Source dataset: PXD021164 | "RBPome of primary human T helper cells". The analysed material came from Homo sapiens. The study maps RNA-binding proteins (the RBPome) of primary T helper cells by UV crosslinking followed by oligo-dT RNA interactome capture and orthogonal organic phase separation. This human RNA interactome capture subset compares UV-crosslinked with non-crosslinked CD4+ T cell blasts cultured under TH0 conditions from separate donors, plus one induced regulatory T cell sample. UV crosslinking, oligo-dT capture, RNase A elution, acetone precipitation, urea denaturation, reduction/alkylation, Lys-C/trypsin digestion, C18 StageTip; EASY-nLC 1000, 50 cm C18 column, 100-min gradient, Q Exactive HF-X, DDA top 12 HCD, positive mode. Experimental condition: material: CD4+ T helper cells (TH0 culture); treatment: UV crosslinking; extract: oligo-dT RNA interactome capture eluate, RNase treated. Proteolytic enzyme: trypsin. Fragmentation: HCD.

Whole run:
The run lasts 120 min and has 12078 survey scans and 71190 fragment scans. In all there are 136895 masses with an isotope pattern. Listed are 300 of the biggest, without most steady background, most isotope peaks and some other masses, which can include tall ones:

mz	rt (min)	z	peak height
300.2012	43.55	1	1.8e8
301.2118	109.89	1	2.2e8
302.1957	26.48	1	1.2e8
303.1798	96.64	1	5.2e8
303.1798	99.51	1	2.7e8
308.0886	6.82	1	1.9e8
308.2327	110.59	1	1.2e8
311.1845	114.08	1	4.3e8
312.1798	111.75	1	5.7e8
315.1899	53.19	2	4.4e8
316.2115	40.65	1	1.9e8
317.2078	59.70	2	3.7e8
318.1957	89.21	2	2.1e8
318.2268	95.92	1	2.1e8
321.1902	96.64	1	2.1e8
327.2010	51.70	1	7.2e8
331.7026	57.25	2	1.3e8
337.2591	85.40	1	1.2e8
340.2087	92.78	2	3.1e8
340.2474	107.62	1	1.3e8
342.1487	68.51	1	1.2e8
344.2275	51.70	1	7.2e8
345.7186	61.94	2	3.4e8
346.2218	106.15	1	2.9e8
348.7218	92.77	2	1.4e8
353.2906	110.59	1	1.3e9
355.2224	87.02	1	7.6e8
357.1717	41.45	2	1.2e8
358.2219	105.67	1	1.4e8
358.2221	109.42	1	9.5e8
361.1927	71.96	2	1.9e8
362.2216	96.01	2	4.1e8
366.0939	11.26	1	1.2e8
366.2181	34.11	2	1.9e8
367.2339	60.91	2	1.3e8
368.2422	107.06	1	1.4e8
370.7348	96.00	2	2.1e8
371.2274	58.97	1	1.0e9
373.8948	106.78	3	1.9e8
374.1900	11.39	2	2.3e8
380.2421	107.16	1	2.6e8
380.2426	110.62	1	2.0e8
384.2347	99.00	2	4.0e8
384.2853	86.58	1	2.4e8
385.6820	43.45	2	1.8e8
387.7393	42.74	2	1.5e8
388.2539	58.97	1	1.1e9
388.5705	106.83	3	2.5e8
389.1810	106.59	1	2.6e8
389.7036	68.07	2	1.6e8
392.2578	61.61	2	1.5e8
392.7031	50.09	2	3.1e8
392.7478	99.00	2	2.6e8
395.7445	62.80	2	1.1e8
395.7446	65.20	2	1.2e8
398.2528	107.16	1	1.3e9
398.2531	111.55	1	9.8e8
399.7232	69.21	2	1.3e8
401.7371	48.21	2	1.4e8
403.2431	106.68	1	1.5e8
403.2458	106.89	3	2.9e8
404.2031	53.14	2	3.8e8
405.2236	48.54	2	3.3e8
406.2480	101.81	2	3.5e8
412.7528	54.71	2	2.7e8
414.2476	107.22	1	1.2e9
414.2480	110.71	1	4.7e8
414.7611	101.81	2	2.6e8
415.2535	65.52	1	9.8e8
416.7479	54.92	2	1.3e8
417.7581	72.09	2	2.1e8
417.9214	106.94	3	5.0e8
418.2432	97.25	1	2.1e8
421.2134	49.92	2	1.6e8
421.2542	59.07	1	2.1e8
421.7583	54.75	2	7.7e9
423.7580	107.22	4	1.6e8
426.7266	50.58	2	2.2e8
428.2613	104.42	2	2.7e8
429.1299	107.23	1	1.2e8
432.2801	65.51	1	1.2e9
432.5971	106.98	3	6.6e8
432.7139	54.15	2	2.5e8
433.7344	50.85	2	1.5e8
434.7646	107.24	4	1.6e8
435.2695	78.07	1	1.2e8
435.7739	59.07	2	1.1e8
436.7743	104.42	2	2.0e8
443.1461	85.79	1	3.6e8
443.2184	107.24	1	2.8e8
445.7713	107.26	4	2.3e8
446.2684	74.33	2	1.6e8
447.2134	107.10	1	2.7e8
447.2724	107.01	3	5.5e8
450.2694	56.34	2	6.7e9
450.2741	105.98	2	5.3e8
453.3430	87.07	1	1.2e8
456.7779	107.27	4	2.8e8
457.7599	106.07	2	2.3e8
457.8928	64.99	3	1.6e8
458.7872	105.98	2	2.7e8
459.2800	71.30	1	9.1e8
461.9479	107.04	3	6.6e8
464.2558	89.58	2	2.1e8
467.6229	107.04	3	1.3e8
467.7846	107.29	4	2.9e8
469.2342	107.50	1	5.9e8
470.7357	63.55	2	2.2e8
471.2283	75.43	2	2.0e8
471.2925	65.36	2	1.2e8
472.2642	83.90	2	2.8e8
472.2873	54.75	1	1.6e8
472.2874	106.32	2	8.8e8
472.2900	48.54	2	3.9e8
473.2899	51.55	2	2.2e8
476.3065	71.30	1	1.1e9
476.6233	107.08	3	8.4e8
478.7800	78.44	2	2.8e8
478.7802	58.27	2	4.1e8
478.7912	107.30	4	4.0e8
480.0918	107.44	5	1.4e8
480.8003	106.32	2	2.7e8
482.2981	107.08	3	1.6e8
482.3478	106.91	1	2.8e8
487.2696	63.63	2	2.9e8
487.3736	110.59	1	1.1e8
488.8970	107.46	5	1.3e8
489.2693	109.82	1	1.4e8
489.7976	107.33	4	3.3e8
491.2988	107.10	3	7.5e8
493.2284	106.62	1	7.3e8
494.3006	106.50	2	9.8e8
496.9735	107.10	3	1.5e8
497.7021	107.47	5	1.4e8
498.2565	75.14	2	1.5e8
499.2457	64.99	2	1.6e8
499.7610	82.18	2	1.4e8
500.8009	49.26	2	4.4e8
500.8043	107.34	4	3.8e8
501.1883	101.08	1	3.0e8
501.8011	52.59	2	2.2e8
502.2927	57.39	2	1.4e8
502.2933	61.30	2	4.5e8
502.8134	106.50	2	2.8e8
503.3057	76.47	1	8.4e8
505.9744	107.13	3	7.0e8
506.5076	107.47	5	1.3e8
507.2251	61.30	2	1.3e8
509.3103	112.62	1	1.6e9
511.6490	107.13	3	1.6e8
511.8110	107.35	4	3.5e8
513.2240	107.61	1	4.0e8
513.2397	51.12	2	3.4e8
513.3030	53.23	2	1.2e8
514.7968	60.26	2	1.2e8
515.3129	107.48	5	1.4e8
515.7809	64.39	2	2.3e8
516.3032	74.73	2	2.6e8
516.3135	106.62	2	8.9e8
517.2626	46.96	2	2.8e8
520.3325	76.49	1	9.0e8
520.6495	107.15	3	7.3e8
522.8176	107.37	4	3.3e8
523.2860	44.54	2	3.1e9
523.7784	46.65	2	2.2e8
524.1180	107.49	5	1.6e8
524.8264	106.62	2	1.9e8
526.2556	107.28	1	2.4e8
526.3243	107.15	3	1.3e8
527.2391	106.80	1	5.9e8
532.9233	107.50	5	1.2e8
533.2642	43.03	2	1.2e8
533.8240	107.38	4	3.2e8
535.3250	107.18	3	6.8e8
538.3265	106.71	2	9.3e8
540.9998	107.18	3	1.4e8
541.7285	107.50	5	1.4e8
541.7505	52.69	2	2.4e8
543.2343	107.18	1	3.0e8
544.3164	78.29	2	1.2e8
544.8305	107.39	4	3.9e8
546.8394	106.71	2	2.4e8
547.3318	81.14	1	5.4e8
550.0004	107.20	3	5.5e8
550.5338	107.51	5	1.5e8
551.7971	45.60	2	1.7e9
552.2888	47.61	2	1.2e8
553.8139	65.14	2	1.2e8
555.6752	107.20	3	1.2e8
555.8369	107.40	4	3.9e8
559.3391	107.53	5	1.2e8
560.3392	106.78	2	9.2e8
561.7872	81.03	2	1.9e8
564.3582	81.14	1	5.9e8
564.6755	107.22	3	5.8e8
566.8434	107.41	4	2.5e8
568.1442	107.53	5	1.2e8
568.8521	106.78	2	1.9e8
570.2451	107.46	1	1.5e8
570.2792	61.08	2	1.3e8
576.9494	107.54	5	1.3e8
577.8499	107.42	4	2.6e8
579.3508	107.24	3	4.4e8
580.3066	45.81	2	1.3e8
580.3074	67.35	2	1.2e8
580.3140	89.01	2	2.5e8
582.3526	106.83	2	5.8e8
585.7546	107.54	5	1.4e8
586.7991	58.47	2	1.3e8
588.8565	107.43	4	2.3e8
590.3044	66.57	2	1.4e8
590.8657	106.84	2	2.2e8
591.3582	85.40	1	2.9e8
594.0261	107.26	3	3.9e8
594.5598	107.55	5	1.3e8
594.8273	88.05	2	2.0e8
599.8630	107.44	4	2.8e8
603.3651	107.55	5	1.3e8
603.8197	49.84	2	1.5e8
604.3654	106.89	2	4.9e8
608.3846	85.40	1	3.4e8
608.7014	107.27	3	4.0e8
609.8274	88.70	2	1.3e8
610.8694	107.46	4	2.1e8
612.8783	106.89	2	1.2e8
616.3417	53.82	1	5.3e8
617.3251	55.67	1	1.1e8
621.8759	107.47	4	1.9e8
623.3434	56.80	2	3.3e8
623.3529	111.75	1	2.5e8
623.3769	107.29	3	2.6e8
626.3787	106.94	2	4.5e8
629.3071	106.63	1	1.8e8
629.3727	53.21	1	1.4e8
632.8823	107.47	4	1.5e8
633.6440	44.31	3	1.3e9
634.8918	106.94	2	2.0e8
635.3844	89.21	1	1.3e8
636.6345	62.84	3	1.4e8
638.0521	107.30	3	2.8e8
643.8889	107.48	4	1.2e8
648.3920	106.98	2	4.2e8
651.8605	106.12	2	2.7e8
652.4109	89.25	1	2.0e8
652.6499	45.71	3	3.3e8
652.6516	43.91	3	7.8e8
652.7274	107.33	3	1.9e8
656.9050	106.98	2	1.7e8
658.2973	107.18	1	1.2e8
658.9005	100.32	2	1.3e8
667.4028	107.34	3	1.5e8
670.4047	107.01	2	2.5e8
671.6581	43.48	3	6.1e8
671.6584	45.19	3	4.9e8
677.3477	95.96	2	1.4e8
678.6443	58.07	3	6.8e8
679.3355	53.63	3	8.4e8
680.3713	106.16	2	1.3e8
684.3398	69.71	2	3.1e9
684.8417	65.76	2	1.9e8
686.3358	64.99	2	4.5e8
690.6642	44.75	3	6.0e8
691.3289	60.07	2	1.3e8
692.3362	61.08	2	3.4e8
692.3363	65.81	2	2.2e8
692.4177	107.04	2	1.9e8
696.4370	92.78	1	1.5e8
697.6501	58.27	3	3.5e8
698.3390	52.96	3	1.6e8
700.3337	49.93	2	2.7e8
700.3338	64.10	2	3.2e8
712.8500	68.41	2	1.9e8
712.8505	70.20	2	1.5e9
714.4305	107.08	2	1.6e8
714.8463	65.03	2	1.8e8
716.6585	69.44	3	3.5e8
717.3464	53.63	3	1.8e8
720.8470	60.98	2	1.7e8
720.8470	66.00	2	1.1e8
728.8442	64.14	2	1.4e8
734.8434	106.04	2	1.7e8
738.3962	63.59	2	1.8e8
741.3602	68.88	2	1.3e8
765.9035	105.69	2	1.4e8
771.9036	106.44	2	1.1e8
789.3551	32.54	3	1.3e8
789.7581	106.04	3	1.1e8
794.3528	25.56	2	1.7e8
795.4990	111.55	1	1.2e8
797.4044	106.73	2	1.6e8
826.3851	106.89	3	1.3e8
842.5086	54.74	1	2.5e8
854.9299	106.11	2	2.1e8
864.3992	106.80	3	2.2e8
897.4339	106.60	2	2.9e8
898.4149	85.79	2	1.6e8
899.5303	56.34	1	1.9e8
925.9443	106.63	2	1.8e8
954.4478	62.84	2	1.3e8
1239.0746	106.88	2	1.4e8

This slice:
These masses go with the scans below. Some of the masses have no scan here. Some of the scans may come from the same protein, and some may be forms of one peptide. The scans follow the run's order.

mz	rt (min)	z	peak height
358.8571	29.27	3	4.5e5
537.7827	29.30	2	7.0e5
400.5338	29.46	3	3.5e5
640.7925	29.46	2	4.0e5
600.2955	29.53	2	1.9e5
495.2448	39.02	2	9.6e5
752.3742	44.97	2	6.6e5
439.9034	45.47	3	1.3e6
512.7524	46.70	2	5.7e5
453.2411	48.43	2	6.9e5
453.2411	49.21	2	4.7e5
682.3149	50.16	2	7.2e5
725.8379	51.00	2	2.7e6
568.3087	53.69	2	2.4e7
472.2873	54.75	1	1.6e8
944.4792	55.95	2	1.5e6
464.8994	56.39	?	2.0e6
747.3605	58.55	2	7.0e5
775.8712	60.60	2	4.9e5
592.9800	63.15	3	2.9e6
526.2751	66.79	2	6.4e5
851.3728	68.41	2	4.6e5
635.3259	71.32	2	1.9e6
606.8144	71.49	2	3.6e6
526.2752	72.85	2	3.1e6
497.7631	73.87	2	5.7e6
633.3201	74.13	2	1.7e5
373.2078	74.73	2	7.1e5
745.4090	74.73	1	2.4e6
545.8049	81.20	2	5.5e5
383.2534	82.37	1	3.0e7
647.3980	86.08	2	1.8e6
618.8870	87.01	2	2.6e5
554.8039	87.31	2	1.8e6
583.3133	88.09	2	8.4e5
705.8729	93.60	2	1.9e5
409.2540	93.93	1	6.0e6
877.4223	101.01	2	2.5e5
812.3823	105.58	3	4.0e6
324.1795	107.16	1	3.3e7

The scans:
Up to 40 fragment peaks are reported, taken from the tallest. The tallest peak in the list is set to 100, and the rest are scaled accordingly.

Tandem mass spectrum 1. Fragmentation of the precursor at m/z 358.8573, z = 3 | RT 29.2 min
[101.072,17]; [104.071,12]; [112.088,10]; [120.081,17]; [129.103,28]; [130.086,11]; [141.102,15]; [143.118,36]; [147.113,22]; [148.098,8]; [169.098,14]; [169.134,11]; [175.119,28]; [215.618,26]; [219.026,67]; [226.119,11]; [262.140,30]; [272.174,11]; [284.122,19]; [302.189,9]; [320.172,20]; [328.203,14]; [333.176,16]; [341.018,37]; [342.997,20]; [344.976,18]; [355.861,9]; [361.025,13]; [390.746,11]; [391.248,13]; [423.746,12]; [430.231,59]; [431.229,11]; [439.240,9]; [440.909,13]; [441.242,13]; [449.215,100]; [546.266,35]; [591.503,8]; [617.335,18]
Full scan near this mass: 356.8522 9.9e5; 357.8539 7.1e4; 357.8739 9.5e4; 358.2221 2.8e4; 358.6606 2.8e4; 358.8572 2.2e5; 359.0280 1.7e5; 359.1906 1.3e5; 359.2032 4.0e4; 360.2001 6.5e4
Matched peaks: y(1) = 147.113; y(2) = 262.140; y(3) = 333.176; y(4) = 430.231; y(4)^2 = 215.618; b(2) = 320.172; b(3) = 449.215; b(4) = 546.266; y(1)-H2O = 129.103; y(1)-NH3 = 130.086; int(PAD) = 284.122; immonium R-NH3 = 112.088
Peptide call: RYEPVPADK, 0.99

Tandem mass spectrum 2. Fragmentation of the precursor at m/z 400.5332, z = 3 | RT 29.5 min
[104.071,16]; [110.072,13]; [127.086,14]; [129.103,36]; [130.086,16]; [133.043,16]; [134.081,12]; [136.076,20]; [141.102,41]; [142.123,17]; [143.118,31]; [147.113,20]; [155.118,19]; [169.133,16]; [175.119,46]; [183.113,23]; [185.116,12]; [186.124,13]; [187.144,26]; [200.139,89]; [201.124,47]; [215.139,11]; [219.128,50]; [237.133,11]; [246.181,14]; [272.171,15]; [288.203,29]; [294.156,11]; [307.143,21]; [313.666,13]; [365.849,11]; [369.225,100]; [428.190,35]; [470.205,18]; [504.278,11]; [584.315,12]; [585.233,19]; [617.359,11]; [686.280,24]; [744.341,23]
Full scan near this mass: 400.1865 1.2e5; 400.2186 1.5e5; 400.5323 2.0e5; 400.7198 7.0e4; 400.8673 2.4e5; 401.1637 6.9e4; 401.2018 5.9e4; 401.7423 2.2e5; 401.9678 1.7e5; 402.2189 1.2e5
Matched peaks: y(1) = 147.113; y(2) = 246.181; y(5) = 584.315; y(6) = 744.341; y(1)-H2O = 129.103; y(1)-NH3 = 130.086; y(7)-H2O^2 = 428.190; a(2) = 200.139; immonium H = 110.072; immonium C(cam) = 133.043
Peptide call: NIVEC[+57.0215]NSHVK, 0.90

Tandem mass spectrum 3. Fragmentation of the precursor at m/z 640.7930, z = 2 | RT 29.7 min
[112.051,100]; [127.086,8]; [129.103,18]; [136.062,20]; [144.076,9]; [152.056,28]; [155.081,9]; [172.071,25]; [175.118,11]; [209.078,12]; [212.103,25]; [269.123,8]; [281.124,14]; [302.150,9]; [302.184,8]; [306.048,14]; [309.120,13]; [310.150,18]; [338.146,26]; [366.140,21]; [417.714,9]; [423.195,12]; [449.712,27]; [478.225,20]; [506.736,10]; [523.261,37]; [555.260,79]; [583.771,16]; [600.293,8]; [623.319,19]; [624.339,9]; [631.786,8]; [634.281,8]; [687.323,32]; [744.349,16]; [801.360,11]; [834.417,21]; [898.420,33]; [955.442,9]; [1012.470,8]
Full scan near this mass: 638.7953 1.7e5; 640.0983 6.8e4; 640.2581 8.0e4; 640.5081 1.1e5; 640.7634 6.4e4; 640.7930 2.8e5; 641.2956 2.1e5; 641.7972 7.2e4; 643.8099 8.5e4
Matched peaks: y(1) = 175.118; y(7) = 687.323; y(8) = 744.349; y(9) = 801.360; y(10) = 898.420; y(10)^2 = 449.712; y(11) = 955.442; y(11)^2 = 478.225; y(12) = 1012.470; y(12)^2 = 506.736; y(13)^2 = 555.260; y(14)^2 = 583.771; b(2) = 172.071; b(3) = 269.123; y(10)-CH4SO = 834.417; y(10)-CH4SO^2 = 417.714; y(13)-CH4SO^2 = 523.261; a(2) = 144.076; prec-H2O^2 = 631.786; int(GP-CO) = 127.086; int(GP) = 155.081; int(GPG) = 212.103; int(PGGPGG) = 423.195
Peptide call: [+57.0215]-GGPGGPGGPGGPM[+15.9949]GR, 0.70 / [+57.0215]-GGPGGPGGP[+15.9949]GGPMGR, 0.10 / another sequence or form, 0.20

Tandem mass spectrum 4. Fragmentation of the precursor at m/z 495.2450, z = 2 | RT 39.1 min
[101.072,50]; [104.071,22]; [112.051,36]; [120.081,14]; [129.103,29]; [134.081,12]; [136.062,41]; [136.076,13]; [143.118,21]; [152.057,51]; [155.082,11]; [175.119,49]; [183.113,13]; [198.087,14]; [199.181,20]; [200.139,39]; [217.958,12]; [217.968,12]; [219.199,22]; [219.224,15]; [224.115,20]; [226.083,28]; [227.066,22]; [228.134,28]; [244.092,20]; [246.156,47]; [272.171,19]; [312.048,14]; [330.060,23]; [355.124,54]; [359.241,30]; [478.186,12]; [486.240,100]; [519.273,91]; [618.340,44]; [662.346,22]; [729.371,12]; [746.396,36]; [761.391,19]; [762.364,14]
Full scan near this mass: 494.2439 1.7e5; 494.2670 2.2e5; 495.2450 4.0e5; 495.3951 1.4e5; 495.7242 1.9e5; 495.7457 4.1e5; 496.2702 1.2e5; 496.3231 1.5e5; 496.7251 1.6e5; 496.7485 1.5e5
Matched peaks: y(1) = 175.119; y(2) = 246.156; y(3) = 359.241; y(4) = 519.273; y(5) = 618.340; y(6) = 746.396; b(2) = 244.092; y(6)-NH3 = 729.371; b(2)-H2O = 226.083; b(2)-NH3 = 227.066; b(3)-NH3 = 355.124; a(1) = 101.072; prec-H2O^2 = 486.240; int(QV-CO) = 200.139; int(QV) = 228.134
Peptide call: QDQVC[+57.0215]IAR, 0.99

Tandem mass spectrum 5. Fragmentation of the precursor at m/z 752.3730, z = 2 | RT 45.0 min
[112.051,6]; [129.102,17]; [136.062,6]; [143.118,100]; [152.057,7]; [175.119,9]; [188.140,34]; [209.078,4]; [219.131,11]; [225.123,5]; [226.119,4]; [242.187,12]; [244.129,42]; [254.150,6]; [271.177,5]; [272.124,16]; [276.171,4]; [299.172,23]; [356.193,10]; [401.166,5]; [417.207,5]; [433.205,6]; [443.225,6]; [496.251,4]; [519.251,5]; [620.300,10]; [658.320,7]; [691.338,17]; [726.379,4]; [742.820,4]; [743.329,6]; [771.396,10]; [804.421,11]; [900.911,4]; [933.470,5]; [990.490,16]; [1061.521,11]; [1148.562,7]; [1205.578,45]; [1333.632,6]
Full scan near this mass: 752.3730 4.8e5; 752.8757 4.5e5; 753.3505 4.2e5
Matched peaks: y(1) = 175.119; y(4) = 519.251; y(5) = 620.300; y(6) = 691.338; y(7) = 804.421; y(8) = 933.470; y(9) = 990.490; y(10) = 1061.521; y(11) = 1148.562; y(12) = 1205.578; y(13) = 1333.632; b(2) = 299.172; b(3) = 356.193; b(4) = 443.225; y(13)-H2O^2 = 658.320; b(5)-H2O = 496.251; a(1) = 143.118; a(2) = 271.177
Peptide call: [+57.0215]-IQGSAGEIATSQER, 0.85 / another sequence or form, 0.15

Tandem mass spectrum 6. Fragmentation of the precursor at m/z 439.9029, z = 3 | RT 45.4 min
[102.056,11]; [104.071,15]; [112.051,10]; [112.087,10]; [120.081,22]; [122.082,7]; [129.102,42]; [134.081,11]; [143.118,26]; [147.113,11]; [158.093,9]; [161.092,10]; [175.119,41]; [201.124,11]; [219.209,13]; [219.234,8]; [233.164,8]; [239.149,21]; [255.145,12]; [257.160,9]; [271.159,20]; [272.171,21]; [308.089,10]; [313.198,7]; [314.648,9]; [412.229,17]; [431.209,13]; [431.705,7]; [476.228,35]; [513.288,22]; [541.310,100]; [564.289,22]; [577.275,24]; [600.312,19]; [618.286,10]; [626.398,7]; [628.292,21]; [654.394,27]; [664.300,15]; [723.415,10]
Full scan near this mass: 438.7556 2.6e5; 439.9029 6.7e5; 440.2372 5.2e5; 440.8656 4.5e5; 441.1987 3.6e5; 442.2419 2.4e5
Matched peaks: y(1) = 175.119; y(2) = 272.171; y(4) = 476.228; y(5) = 577.275; y(6) = 664.300; b(2) = 313.198; b(4) = 541.310; b(4)^2 = 271.159; b(5) = 654.394; y(1)-NH3 = 158.093; y(2)-NH3 = 255.145; y(4)-CH4SO = 412.229; y(6)-CH4SO = 600.312; b(6)-H2O = 723.415; a(1) = 129.102; a(5) = 626.398; int(LS) = 201.124; immonium E = 102.056; immonium R-NH3 = 112.087
Peptide call: [+57.0215]-VRVELSTGM[+15.9949]PR, 0.65 / VRVE[+57.0215]LSTGM[+15.9949]PR, 0.05 / another sequence or form, 0.30

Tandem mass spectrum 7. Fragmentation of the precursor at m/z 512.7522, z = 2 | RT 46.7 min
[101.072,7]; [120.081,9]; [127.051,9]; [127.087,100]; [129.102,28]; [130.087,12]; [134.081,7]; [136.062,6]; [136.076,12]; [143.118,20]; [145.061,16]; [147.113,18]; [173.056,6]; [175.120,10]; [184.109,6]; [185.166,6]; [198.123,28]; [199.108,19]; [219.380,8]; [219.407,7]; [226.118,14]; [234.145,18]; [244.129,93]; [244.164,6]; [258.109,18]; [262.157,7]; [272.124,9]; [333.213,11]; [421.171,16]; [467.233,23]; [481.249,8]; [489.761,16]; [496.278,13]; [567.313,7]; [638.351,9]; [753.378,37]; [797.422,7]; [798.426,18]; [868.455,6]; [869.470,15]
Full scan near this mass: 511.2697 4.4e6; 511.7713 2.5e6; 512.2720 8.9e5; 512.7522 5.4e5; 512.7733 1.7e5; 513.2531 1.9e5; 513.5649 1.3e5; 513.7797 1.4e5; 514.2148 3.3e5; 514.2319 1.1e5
Matched peaks: y(1) = 147.113; y(2) = 234.145; y(3) = 333.213; y(4) = 496.278; y(5) = 567.313; y(6) = 638.351; y(7) = 753.378; b(1) = 173.056; b(2) = 272.124; y(1)-H2O = 129.102; y(1)-NH3 = 130.087; a(1) = 145.061; a(2) = 244.129; int(DAA) = 258.109; int(DAAY) = 421.171; immonium Y = 136.076
Peptide call: [+57.0215]-DVDAAYVSK, 0.60 / D[+57.0215]VDAAYVSK, 0.25

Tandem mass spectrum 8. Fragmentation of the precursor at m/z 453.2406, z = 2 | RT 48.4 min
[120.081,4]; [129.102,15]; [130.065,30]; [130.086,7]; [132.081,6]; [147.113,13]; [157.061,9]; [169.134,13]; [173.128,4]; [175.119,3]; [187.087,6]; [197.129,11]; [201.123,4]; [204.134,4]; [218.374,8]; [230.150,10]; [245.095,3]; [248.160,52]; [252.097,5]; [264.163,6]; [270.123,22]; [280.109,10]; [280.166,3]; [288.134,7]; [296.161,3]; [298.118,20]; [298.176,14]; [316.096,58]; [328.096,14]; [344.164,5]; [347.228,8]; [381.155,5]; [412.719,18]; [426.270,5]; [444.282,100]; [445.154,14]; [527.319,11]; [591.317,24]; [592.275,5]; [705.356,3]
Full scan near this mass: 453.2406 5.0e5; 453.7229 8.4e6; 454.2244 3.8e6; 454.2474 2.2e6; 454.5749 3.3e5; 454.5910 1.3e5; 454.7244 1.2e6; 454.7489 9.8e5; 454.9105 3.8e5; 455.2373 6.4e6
Matched peaks: y(1) = 147.113; y(4) = 592.275; y(5) = 705.356; b(2) = 201.123; y(1)-H2O = 129.102; y(1)-NH3 = 130.086; a(2) = 173.128
Peptide call: VTILC[+57.0215]D[+57.0215]K, 0.40 / another sequence or form, 0.60

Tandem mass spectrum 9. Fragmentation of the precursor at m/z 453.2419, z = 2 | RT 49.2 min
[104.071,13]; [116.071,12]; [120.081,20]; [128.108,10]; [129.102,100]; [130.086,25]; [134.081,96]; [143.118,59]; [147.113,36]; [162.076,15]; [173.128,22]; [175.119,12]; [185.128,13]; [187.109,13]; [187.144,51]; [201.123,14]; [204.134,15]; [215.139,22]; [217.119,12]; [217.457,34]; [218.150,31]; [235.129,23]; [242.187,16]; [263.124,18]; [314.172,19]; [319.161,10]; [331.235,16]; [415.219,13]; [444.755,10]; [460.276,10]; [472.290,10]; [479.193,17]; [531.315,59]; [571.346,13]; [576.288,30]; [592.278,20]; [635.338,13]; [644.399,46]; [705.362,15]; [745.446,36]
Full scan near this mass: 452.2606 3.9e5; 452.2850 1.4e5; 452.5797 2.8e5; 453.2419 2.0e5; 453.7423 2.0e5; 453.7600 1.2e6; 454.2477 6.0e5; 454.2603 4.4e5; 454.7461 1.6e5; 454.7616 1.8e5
Matched peaks: y(1) = 147.113; y(2) = 319.161; y(3) = 479.193; y(4) = 592.278; y(5) = 705.362; b(2) = 201.123; y(1)-H2O = 129.102; y(1)-NH3 = 130.086; a(2) = 173.128
Peptide call: VTILC[+57.0215]D[+57.0215]K, 0.75 / another sequence or form, 0.25

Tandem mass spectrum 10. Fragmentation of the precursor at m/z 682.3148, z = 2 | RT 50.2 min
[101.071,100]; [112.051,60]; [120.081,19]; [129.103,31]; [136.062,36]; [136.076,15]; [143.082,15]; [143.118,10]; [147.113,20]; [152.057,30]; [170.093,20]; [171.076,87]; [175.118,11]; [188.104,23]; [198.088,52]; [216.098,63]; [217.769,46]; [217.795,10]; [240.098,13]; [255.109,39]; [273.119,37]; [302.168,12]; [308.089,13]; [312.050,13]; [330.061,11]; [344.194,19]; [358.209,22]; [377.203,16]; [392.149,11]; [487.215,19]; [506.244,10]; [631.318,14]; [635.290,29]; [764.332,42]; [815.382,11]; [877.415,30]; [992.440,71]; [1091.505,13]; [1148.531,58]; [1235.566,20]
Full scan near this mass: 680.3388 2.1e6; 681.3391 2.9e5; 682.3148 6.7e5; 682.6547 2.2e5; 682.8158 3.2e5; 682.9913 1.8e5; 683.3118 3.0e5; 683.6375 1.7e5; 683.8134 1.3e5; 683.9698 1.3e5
Matched peaks: y(1) = 147.113; y(3) = 377.203; y(4) = 506.244; y(5) = 635.290; y(6) = 764.332; y(7) = 877.415; y(8) = 992.440; y(9) = 1091.505; y(10) = 1148.531; y(11) = 1235.566; b(2) = 216.098; b(3) = 273.119; b(5) = 487.215; y(1)-H2O = 129.103; b(2)-H2O = 198.088; b(3)-H2O = 255.109; a(1) = 101.071; a(2) = 188.104
Peptide call: [+57.0215]-ASGVDIEEETEK, 0.85 / another sequence or form, 0.15

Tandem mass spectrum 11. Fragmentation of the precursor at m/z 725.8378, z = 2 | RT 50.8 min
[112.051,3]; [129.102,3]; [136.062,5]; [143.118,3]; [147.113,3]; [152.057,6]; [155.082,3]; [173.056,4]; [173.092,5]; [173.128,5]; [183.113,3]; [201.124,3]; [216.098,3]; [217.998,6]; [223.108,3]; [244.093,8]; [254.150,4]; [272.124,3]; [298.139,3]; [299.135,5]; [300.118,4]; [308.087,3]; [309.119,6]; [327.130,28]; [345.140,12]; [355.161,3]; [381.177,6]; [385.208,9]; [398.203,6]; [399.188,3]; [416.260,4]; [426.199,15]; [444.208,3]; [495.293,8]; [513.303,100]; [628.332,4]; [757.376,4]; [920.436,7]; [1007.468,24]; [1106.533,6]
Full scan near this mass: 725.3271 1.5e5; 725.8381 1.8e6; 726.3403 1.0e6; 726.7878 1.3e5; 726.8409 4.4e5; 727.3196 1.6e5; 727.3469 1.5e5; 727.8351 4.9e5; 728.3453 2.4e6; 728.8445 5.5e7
Matched peaks: y(1) = 147.113; y(5) = 513.303; y(6) = 628.332; y(7) = 757.376; y(8) = 920.436; y(9) = 1007.468; y(10) = 1106.533; b(2) = 173.056; b(3) = 244.093; b(4) = 345.140; b(5) = 444.208; y(1)-H2O = 129.102; y(2)-NH3 = 201.124; y(5)-H2O = 495.293; b(4)-H2O = 327.130; b(5)-H2O = 426.199; a(3) = 216.098; int(AT-H2O) = 155.082; int(AT) = 173.092
Peptide call: GDATVSYEDPPTAK, 0.99

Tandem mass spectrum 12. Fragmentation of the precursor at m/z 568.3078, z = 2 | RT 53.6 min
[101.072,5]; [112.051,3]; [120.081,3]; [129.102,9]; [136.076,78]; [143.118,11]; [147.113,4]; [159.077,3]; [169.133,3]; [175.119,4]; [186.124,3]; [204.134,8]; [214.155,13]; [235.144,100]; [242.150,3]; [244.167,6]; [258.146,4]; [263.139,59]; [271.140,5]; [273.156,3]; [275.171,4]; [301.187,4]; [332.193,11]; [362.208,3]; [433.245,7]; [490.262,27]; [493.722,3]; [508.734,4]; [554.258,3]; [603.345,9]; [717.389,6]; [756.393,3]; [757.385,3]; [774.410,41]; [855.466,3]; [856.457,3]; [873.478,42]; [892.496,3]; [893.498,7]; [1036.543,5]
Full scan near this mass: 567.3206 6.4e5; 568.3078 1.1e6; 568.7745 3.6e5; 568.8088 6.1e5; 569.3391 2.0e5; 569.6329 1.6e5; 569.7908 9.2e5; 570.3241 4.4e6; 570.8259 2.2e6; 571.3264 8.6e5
Matched peaks: y(1) = 147.113; y(2) = 204.134; y(3) = 275.171; y(4) = 332.193; y(5) = 433.245; y(6) = 490.262; y(7) = 603.345; y(8) = 717.389; y(9) = 774.410; y(10) = 873.478; y(11) = 1036.543; b(2) = 263.139; b(3) = 362.208; y(1)-H2O = 129.102; y(2)-H2O = 186.124; y(3)-NH3 = 258.146; y(9)-H2O = 756.393; y(9)-NH3 = 757.385; y(10)-H2O = 855.466; y(10)-NH3 = 856.457; a(2) = 235.144; int(GT) = 159.077; int(VGN) = 271.140; immonium Y = 136.076
Peptide call: VYVGNLGTGAGK, 0.99

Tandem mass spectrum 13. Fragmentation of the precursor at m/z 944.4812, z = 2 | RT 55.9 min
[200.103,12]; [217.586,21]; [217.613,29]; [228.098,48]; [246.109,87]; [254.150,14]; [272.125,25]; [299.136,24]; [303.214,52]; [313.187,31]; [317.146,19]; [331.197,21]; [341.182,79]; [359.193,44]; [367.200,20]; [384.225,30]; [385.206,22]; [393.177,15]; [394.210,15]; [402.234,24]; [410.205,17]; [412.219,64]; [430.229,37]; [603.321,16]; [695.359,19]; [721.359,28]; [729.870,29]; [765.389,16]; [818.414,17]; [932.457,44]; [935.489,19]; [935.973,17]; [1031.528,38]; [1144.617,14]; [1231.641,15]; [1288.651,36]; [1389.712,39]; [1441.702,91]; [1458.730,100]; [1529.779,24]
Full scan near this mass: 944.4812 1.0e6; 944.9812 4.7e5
Matched peaks: no assignments
Peptide call: no confident match

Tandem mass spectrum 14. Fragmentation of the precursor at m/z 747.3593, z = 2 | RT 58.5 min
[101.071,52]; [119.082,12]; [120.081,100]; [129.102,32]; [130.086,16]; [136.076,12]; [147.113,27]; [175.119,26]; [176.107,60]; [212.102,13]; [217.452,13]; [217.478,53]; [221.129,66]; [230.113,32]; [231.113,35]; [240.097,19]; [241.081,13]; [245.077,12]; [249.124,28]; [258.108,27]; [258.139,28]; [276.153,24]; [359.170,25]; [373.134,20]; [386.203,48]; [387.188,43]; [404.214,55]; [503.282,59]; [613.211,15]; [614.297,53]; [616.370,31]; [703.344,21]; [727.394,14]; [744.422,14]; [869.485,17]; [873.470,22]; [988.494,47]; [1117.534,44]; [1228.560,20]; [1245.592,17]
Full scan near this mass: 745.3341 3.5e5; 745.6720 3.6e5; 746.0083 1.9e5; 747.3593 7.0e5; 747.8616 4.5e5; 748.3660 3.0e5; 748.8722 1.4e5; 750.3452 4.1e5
Matched peaks: y(1) = 147.113; y(2) = 276.153; y(3) = 404.214; y(4) = 503.282; y(5) = 616.370; y(6) = 744.422; y(7) = 873.470; y(8) = 988.494; y(9) = 1117.534; y(10) = 1245.592; b(2) = 249.124; y(1)-H2O = 129.102; y(1)-NH3 = 130.086; y(3)-H2O = 386.203; y(3)-NH3 = 387.188; y(6)-NH3 = 727.394; y(10)-NH3 = 1228.560; y(10)-H2O^2 = 614.297; b(2)-H2O = 231.113; b(3)-H2O = 359.170; a(2) = 221.129; int(TQ-H2O) = 212.102; int(TQ) = 230.113; int(QE-H2O) = 240.097; int(ED) = 245.077; int(QE) = 258.108; int(QED) = 373.134; immonium Q = 101.071; immonium F = 120.081
Peptide call: FTQEDEQLVQEK, 0.99

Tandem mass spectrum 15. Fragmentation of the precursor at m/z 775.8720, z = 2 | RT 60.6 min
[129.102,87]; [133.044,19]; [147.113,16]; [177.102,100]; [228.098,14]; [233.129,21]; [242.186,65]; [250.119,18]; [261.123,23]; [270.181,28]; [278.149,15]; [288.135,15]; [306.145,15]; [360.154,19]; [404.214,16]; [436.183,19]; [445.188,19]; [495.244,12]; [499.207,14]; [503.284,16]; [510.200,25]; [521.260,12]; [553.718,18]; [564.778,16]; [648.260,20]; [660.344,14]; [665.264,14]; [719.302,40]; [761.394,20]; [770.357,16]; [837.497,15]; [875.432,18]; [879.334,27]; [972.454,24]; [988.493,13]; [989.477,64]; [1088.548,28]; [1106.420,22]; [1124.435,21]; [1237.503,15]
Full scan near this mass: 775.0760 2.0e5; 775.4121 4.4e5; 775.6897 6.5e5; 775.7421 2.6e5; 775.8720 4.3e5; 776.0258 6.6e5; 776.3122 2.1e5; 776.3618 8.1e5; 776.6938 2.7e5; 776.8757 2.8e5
Matched peaks: y(1) = 147.113; y(3) = 404.214; y(4) = 503.284; y(8) = 988.493; b(2) = 306.145; y(1)-H2O = 129.102; b(2)-H2O = 288.135; a(1) = 177.102; a(2) = 278.149
Peptide call: [+57.0215]-FTQEDEQLVQEK, 0.35 / another sequence or form, 0.65

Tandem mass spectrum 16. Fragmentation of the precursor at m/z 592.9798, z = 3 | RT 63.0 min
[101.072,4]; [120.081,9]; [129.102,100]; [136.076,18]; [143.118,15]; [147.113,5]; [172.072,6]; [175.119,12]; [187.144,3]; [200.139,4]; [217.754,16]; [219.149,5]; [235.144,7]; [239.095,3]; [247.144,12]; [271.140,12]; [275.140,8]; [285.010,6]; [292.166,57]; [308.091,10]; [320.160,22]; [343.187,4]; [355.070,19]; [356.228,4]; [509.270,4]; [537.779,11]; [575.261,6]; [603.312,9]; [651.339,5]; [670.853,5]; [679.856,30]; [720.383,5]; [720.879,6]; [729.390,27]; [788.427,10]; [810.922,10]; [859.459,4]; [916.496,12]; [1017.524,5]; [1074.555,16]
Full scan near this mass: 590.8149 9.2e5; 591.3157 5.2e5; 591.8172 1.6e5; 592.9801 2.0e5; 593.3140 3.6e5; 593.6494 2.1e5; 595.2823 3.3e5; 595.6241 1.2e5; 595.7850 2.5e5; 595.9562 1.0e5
Matched peaks: y(1) = 175.119; y(5) = 603.312; y(7) = 788.427; y(8) = 859.459; y(10) = 1017.524; y(10)^2 = 509.270; y(11) = 1074.555; y(11)^2 = 537.779; y(13)^2 = 651.339; y(14)^2 = 679.856; y(15)^2 = 729.390; y(16)^2 = 810.922; b(2) = 320.160; y(14)-H2O^2 = 670.853; y(15)-H2O^2 = 720.383; y(15)-NH3^2 = 720.879; a(1) = 129.102; a(2) = 292.166; int(GN) = 172.072; int(VGN) = 271.140; immonium Y = 136.076
Peptide call: [+57.0215]-VYVGNLGTGAGKGELER, 0.80 / another sequence or form, 0.20

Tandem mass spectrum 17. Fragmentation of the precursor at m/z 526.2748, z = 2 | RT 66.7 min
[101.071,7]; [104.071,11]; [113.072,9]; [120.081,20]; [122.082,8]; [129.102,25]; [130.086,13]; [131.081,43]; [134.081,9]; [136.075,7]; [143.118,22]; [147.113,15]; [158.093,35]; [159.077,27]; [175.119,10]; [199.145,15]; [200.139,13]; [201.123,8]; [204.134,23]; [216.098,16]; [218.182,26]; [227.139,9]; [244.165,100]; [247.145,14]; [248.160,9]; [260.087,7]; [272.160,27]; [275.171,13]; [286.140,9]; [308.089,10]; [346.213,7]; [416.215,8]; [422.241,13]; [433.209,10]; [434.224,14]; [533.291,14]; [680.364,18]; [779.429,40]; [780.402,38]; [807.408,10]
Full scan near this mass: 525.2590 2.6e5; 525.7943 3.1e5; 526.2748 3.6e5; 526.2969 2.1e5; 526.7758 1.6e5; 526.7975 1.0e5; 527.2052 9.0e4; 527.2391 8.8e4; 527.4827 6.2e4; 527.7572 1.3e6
Matched peaks: y(1) = 147.113; y(2) = 204.134; b(2) = 159.077; b(3) = 272.160; y(1)-H2O = 129.102; y(1)-NH3 = 130.086; a(2) = 131.081; a(3) = 244.165; int(SL) = 201.123; int(SD[+57.0215]) = 260.087; int(D[+57.0215]I) = 286.140; immonium F = 120.081
Peptide call: ASLSD[+57.0215]IGFGK, 0.30 / another sequence or form, 0.70

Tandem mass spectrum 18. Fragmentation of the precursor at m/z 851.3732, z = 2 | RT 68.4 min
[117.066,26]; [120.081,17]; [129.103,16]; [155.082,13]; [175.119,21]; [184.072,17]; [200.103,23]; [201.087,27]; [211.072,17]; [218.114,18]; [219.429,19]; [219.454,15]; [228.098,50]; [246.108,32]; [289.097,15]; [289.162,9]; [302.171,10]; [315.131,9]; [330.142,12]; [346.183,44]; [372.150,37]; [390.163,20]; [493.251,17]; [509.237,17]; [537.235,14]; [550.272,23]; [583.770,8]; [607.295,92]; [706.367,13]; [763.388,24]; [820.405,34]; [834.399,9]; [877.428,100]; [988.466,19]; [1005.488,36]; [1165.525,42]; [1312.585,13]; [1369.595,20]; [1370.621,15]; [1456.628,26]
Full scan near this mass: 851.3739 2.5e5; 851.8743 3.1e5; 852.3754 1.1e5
Matched peaks: y(1) = 175.119; y(3) = 289.162; y(4) = 346.183; y(5) = 493.251; y(6) = 550.272; y(7) = 607.295; y(8) = 706.367; y(9) = 763.388; y(10) = 820.405; y(11) = 877.428; y(12) = 1005.488; y(13) = 1165.525; y(14) = 1312.585; y(15) = 1369.595; y(16) = 1456.628; b(2) = 246.108; b(4) = 390.163; b(5) = 537.235; y(12)-NH3 = 988.466; b(2)-H2O = 228.098; b(3)-H2O = 315.131; b(4)-H2O = 372.150; a(1) = 117.066; a(2) = 218.114; a(5) = 509.237; int(C[+57.0215]Q) = 289.097; immonium F = 120.081
Peptide call: [+57.0215]-STSGFC[+57.0215]QGGGVGGFGGGR, 0.75 / another sequence or form, 0.25

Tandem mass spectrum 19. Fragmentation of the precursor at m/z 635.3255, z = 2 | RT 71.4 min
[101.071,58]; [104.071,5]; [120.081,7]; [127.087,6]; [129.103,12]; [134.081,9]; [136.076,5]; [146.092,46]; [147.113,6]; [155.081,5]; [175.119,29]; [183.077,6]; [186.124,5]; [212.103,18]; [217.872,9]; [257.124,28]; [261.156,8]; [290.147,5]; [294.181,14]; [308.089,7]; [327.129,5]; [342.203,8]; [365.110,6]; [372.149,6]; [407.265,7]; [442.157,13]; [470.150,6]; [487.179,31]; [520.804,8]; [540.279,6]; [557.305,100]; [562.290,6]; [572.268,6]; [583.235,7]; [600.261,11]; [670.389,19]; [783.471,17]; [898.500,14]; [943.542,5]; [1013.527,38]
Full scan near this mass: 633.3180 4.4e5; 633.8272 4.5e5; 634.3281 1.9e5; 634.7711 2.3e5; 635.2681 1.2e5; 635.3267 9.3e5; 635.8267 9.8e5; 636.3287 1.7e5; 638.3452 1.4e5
Matched peaks: y(1) = 175.119; y(2) = 290.147; y(5) = 557.305; y(6) = 670.389; y(7) = 783.471; y(8) = 898.500; y(9) = 1013.527; b(2) = 257.124; b(3) = 372.149; b(4) = 487.179; b(5) = 600.261; y(5)-NH3 = 540.279; y(10)-H2O^2 = 562.290; b(4)-NH3 = 470.150; b(5)-NH3 = 583.235; a(1) = 101.071; a(5) = 572.268; int(DLI) = 342.203
Peptide call: [+57.0215]-AQDDLIPAVDR, 0.70 / another sequence or form, 0.30

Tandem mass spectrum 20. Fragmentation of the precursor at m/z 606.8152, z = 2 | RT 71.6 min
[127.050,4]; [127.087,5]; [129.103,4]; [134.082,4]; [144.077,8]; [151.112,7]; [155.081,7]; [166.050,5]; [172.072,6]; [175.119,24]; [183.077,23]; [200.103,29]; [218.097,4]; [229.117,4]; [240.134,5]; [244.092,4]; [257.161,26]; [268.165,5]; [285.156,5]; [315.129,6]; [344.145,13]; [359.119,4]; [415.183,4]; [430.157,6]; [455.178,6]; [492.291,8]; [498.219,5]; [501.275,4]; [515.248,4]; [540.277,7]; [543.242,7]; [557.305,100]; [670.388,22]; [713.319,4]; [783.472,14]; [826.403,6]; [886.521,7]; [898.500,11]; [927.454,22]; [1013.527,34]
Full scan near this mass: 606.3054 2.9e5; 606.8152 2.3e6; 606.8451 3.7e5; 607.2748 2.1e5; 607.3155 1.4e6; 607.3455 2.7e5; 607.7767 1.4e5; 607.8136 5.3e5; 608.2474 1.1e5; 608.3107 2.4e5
Matched peaks: y(1) = 175.119; y(5) = 557.305; y(6) = 670.388; y(7) = 783.472; y(8) = 898.500; y(9) = 1013.527; b(2) = 200.103; b(3) = 315.129; b(4) = 430.157; b(5) = 543.242; y(5)-NH3 = 540.277; b(2)-NH3 = 183.077; a(5) = 515.248; int(DL) = 229.117; int(QD) = 244.092; int(PAV) = 268.165; int(DDL) = 344.145; int(QDD) = 359.119
Peptide call: AQDDLIPAVDR, 0.99

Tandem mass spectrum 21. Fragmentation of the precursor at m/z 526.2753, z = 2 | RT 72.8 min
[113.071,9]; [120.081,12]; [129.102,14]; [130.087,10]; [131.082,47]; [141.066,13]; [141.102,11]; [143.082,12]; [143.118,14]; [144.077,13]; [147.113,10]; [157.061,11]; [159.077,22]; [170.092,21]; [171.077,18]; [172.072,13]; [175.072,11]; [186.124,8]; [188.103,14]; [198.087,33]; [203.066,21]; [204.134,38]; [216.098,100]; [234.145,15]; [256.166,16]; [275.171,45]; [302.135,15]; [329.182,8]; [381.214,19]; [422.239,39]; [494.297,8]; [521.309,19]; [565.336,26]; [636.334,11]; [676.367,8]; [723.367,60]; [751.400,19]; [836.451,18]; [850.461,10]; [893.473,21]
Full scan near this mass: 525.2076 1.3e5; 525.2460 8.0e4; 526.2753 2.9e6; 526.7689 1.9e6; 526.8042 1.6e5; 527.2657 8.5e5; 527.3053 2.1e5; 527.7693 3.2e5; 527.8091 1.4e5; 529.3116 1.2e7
Matched peaks: y(1) = 147.113; y(2) = 204.134; y(5) = 521.309; y(6) = 636.334; y(7) = 723.367; y(8) = 836.451; b(2) = 216.098; b(3) = 329.182; y(1)-H2O = 129.102; y(1)-NH3 = 130.087; y(2)-H2O = 186.124; b(2)-H2O = 198.087; a(2) = 188.103; int(SD-CO) = 175.072; int(SD) = 203.066; immonium F = 120.081
Peptide call: [+57.0215]-ASLSDIGFGK, 0.70 / another sequence or form, 0.30

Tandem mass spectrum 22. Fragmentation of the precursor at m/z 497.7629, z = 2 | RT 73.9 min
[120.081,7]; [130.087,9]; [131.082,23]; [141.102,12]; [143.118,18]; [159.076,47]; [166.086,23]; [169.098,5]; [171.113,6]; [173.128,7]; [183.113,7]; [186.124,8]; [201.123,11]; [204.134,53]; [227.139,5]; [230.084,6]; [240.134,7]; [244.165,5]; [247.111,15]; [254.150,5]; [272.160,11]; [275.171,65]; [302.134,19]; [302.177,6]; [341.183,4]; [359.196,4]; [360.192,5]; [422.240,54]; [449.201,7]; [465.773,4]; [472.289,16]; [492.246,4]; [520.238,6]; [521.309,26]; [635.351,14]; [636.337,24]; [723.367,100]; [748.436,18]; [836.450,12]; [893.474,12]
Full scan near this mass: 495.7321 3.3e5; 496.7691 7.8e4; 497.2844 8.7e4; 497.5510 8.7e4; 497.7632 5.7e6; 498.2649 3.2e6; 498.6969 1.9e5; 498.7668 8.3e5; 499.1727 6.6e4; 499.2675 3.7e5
Matched peaks: y(2) = 204.134; y(5) = 521.309; y(6) = 636.337; y(7) = 723.367; y(8) = 836.450; b(2) = 159.076; b(3) = 272.160; b(4) = 359.196; y(1)-NH3 = 130.087; y(2)-H2O = 186.124; b(3)-H2O = 254.150; b(4)-H2O = 341.183; a(2) = 131.082; a(3) = 244.165; int(IG-CO) = 143.118; int(IG) = 171.113; int(SL-CO) = 173.128; int(SL-H2O) = 183.113; int(SL) = 201.123; immonium F = 120.081
Peptide call: ASLSDIGFGK, 0.99

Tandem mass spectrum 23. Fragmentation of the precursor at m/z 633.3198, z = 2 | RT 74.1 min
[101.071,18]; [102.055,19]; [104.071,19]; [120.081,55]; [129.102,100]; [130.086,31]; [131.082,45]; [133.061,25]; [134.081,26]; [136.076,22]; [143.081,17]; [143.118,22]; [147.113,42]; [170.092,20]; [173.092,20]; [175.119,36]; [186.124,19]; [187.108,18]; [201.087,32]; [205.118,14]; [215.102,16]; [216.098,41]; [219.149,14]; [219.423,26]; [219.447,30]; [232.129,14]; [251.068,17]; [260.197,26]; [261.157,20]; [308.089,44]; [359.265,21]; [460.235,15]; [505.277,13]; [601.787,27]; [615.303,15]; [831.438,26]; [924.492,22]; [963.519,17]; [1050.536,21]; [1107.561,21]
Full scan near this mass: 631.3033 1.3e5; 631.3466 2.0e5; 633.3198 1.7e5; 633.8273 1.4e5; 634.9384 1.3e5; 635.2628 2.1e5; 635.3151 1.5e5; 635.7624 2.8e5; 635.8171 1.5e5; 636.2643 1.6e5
Matched peaks: y(1) = 147.113; y(2) = 260.197; y(3) = 359.265; y(8) = 963.519; y(9) = 1050.536; y(10) = 1107.561; b(2) = 216.098; y(1)-H2O = 129.102; y(1)-NH3 = 130.086; a(1) = 131.082; immonium E = 102.055; immonium F = 120.081
Peptide call: [+57.0215]-TGSENDFVVLK, 0.75 / another sequence or form, 0.25

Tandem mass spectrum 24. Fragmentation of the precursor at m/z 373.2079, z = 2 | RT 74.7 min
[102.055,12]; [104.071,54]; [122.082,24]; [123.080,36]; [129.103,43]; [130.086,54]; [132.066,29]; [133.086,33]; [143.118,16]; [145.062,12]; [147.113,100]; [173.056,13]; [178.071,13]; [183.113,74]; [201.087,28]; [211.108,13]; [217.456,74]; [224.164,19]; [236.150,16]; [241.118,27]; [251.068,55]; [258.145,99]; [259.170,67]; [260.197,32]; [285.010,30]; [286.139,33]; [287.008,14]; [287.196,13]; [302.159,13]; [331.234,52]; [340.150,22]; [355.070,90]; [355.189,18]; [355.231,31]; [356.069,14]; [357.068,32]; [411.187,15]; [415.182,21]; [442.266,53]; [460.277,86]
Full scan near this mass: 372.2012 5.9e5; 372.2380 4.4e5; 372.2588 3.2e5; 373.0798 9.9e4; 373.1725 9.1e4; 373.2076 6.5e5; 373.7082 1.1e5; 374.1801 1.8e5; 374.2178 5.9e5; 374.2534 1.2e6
Matched peaks: y(1) = 147.113; y(2) = 260.197; y(3) = 331.234; y(4) = 460.277; b(3) = 286.139; b(4) = 415.182; y(1)-H2O = 129.103; y(1)-NH3 = 130.086; y(4)-H2O = 442.266; a(2) = 143.118; a(3) = 258.145; immonium E = 102.055
Peptide call: VADEALK, 0.85 / another sequence or form, 0.15

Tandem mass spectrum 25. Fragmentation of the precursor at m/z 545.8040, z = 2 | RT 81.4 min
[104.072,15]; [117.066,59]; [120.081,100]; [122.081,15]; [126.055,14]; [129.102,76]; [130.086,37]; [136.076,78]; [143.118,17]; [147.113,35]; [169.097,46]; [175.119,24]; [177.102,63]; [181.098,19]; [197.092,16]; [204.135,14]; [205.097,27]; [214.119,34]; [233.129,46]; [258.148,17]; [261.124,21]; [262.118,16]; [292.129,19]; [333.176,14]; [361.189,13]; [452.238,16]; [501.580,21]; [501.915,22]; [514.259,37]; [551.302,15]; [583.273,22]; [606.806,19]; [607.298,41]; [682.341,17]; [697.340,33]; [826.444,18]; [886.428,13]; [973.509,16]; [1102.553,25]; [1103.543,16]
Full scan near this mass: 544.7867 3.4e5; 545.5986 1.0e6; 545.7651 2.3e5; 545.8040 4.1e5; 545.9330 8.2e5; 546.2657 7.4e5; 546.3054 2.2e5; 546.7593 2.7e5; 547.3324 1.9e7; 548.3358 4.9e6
Matched peaks: no assignments
Peptide call: unidentified

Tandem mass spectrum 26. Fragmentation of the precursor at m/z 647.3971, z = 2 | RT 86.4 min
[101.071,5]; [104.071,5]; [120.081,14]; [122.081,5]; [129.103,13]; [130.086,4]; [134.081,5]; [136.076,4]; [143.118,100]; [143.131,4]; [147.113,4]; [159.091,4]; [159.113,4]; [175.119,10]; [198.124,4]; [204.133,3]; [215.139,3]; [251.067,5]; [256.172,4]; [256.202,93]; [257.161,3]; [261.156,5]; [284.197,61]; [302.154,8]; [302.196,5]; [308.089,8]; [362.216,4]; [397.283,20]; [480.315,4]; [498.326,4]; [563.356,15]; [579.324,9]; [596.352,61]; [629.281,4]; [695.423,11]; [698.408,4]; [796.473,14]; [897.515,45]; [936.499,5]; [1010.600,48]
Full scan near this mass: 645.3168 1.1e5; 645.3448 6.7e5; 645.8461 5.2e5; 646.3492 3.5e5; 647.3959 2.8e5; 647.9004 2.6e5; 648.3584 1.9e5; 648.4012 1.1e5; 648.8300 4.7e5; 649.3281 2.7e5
Matched peaks: y(1) = 175.119; y(5) = 596.352; y(6) = 695.423; y(7) = 796.473; y(8) = 897.515; y(9) = 1010.600; b(2) = 284.197; b(3) = 397.283; b(4) = 498.326; y(5)-NH3 = 579.324; b(4)-H2O = 480.315; a(1) = 143.118; a(2) = 256.202; int(IT) = 215.139
Peptide call: [+57.0215]-ILITTVPPNLR, 0.65 / another sequence or form, 0.35

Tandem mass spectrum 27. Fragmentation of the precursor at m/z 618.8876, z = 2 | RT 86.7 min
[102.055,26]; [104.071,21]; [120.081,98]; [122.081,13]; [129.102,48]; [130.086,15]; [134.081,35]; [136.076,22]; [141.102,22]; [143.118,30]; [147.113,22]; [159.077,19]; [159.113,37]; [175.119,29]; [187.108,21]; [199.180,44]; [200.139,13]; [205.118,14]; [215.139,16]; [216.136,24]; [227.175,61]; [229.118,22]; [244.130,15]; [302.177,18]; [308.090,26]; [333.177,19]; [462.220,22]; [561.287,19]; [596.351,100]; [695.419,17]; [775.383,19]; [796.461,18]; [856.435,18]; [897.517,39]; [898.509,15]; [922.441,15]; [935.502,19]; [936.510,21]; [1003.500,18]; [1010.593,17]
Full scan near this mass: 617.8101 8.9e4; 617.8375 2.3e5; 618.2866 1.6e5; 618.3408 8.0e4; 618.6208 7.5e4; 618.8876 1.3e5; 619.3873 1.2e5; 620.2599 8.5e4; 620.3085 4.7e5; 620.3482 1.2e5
Matched peaks: y(1) = 175.119; y(5) = 596.351; y(6) = 695.419; y(7) = 796.461; y(8) = 897.517; y(9) = 1010.593; b(2) = 227.175; a(2) = 199.180
Peptide call: ILITTVPPNLR, 0.99

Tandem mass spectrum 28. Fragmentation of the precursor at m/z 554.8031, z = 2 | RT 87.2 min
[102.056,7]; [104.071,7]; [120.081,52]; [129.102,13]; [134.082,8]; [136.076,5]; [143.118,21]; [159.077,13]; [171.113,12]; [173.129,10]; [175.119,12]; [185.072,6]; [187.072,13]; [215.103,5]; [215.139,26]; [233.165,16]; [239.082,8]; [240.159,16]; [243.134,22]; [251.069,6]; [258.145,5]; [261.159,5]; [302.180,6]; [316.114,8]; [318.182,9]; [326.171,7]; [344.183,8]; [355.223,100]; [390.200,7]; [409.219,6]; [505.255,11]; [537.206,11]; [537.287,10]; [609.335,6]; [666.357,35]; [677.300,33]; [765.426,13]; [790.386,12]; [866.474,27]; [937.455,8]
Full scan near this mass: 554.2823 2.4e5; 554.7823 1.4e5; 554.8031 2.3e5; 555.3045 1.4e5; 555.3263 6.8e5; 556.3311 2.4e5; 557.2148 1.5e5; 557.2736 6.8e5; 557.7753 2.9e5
Matched peaks: y(1) = 175.119; y(3) = 409.219; y(5) = 609.335; y(6) = 666.357; y(7) = 765.426; y(8) = 866.474; b(2) = 243.134; b(3) = 344.183; b(3)-H2O = 326.171; a(2) = 215.139; int(TVG) = 258.145; immonium E = 102.056; immonium F = 120.081
Peptide call: LETVGSIFSR, 0.99

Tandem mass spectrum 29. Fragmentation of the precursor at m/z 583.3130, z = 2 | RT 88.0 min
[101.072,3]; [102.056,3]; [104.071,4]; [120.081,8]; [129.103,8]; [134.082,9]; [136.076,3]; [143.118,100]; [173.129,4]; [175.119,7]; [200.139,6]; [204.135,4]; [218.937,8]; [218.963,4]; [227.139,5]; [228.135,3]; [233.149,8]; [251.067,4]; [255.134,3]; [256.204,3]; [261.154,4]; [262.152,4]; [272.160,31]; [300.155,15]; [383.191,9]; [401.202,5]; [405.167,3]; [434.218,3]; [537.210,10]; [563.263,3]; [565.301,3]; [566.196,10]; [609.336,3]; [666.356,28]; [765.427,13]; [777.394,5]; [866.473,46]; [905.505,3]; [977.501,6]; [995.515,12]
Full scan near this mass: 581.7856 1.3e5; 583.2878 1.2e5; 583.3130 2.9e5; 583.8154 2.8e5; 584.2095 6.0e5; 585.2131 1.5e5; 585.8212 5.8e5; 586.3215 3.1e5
Relative to scan 28, this peptide measures about 57.02 Da heavier. The peaks in common include scan 28's y(1), y(5), y(6), y(7) and y(8). Shifted by that mass: scan 28's b(2) to 300.155, b(3) to 401.202.
Matched peaks: y(1) = 175.119; y(2) = 262.152; y(5) = 609.336; y(6) = 666.356; y(7) = 765.427; y(8) = 866.473; y(9) = 995.515; b(2) = 300.155; b(3) = 401.202; y(9)-H2O = 977.501; b(3)-H2O = 383.191; a(1) = 143.118; a(2) = 272.160; immonium E = 102.056; immonium F = 120.081
Peptide call: [+57.0215]-LETVGSIFSR, 0.80 / another sequence or form, 0.20

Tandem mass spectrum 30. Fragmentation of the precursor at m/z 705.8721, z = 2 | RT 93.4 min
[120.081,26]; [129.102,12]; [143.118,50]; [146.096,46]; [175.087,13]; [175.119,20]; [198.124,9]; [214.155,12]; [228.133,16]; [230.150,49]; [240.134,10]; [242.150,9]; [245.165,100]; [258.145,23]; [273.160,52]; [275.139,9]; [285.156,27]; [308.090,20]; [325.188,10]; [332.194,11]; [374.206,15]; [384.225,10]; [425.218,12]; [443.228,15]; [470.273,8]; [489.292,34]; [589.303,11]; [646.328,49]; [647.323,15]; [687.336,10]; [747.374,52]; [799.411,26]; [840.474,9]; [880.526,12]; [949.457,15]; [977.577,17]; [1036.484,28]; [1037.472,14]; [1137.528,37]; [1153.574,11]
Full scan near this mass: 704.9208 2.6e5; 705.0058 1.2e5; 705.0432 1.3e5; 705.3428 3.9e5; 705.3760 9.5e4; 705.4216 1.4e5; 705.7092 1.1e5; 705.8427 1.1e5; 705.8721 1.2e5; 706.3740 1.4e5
Matched peaks: y(7) = 799.411; b(2) = 285.156; b(3) = 384.225; y(1)-H2O = 129.102; a(1) = 143.118
Peptide call: [+57.0215]-INVLDPGQWPSK, 0.40 / another sequence or form, 0.60

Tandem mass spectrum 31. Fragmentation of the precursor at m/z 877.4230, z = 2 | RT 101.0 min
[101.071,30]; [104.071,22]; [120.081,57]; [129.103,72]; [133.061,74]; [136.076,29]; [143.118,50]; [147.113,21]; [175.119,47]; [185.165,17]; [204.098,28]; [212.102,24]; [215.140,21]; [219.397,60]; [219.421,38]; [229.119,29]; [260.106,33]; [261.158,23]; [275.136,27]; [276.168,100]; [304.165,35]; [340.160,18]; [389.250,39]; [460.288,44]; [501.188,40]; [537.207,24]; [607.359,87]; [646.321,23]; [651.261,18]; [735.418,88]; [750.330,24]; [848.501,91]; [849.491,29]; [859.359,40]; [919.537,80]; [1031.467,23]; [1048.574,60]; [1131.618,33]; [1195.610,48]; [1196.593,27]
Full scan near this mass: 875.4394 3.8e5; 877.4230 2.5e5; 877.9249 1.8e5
Matched peaks: y(1) = 175.119; y(2) = 276.168; y(3) = 389.250; y(4) = 460.288; y(5) = 607.359; y(6) = 735.418; y(7) = 848.501; y(8) = 919.537; y(9) = 1048.574; y(10) = 1195.610; b(2) = 229.119; y(10)-CH4SO = 1131.618; int(LT) = 215.140; immonium Q = 101.071; immonium F = 120.081
Peptide call: LDDSQM[+15.9949]EALQFALTR, 0.99

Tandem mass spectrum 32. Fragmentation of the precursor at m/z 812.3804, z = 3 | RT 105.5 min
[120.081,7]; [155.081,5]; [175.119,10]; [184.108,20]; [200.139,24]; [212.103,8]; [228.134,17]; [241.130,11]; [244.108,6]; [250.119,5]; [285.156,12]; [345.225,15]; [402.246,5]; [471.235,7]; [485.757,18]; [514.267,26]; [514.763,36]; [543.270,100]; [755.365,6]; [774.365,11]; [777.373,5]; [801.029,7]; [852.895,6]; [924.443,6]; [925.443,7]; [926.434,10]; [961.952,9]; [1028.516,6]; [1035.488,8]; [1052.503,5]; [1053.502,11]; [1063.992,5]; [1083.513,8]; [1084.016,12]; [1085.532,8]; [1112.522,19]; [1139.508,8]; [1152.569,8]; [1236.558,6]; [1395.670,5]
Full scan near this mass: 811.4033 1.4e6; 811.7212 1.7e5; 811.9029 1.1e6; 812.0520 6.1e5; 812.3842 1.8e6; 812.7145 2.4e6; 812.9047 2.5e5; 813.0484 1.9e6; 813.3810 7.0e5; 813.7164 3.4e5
Matched peaks: y(1) = 175.119; y(3) = 345.225; y(9) = 1085.532; y(9)^2 = 543.270; y(14)^2 = 852.895; y(15)^2 = 926.434; y(16)^2 = 961.952; y(17)^2 = 1035.488; y(18)^2 = 1063.992; y(19)^2 = 1112.522; y(20)^3 = 774.365; b(2) = 212.103; a(2) = 184.108; int(PG) = 155.081; immonium F = 120.081
Peptide call: NPPGFAFVEFEDPRDAE[+57.0215]DAVR, 0.10 / NPPGFAFVEFEDPRD[+57.0215]AEDAVR, 0.05 / NPPGFAFVEFEDPRDAED[+57.0215]AVR, 0.05 / another sequence or form, 0.80

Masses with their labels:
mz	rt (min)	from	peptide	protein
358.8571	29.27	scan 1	RYEPVPADK	SHFL
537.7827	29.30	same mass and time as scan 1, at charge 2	RYEPVPADK	SHFL
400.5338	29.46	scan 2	NIVEC[+57.0215]NSHVK	ZNFX1
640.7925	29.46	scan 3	[+57.0215]-GGPGGPGGPGGPM[+15.9949]GR (uncertain)	EWSR1, if the peptide is right
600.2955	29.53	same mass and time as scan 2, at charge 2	NIVEC[+57.0215]NSHVK	ZNFX1
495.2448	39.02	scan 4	QDQVC[+57.0215]IAR	GSPT1 (or a close relative)
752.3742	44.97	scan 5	[+57.0215]-IQGSAGEIATSQER	ZNFX1
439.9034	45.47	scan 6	[+57.0215]-VRVELSTGM[+15.9949]PR (uncertain)	SRSF7, if the peptide is right
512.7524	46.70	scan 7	[+57.0215]-DVDAAYVSK (site uncertain)	KRT77 (or a close relative), a contaminant
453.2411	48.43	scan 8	VTILC[+57.0215]D[+57.0215]K (only a guess)	PABPN1 (or a close relative), if the peptide is right
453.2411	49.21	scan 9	VTILC[+57.0215]D[+57.0215]K (uncertain)	PABPN1 (or a close relative), if the peptide is right
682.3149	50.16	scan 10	[+57.0215]-ASGVDIEEETEK	ZNFX1
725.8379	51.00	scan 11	GDATVSYEDPPTAK	EWSR1
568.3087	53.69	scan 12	VYVGNLGTGAGK	SRSF7
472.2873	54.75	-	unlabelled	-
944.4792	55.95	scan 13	unlabelled	-
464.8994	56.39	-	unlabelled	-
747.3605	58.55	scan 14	FTQEDEQLVQEK	ZNFX1
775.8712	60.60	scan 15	[+57.0215]-FTQEDEQLVQEK (only a guess)	ZNFX1, if the peptide is right
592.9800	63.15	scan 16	[+57.0215]-VYVGNLGTGAGKGELER (uncertain)	SRSF7, if the peptide is right
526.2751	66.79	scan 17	ASLSD[+57.0215]IGFGK (only a guess)	CDK18, if the peptide is right
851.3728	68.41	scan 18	[+57.0215]-STSGFC[+57.0215]QGGGVGGFGGGR (uncertain)	KRT77 (or a close relative), a contaminant, if the peptide is right
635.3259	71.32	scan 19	[+57.0215]-AQDDLIPAVDR (uncertain)	SHFL, if the peptide is right
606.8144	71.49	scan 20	AQDDLIPAVDR	SHFL
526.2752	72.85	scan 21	[+57.0215]-ASLSDIGFGK (uncertain)	CDK18, if the peptide is right
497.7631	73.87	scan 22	ASLSDIGFGK	CDK18
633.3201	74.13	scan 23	[+57.0215]-TGSENDFVVLK (uncertain)	KRT77 (or a close relative), a contaminant, if the peptide is right
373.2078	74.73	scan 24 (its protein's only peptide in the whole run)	VADEALK	TTC3 (rests on one peptide)
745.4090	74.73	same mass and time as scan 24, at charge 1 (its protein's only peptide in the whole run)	VADEALK	TTC3 (rests on one peptide)
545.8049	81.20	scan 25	unlabelled	-
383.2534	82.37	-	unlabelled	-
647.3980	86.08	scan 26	[+57.0215]-ILITTVPPNLR (uncertain)	ILF2, if the peptide is right
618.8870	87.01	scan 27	ILITTVPPNLR	ILF2
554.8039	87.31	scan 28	LETVGSIFSR	MRPS23
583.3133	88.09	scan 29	[+57.0215]-LETVGSIFSR (uncertain)	MRPS23, if the peptide is right
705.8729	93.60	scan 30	[+57.0215]-INVLDPGQWPSK (only a guess)	ZNFX1, if the peptide is right
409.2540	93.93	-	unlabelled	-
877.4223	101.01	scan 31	LDDSQM[+15.9949]EALQFALTR	ZNFX1
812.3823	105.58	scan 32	NPPGFAFVEFEDPRDAE[+57.0215]DAVR (only a guess)	SRSF7, if the peptide is right
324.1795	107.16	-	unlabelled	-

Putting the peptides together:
- Scans 1 and 20: 2 peptides of Shiftless antiviral inhibitor of ribosomal frameshifting protein (SHFL, Q9NUL5). These scans cover residues 98-108 and 138-146 of its 291 residues. Scan 19 may belong here too.
- Scans 2, 5, 10, 14 and 31: 5 peptides of NFX1-type zinc finger-containing protein 1 (ZNFX1, Q9P2E3). These scans cover residues 282-293, 535-544, 598-612, 1650-1663 and 1801-1812 of its 1918 residues. Scans 15 and 30 may belong here too.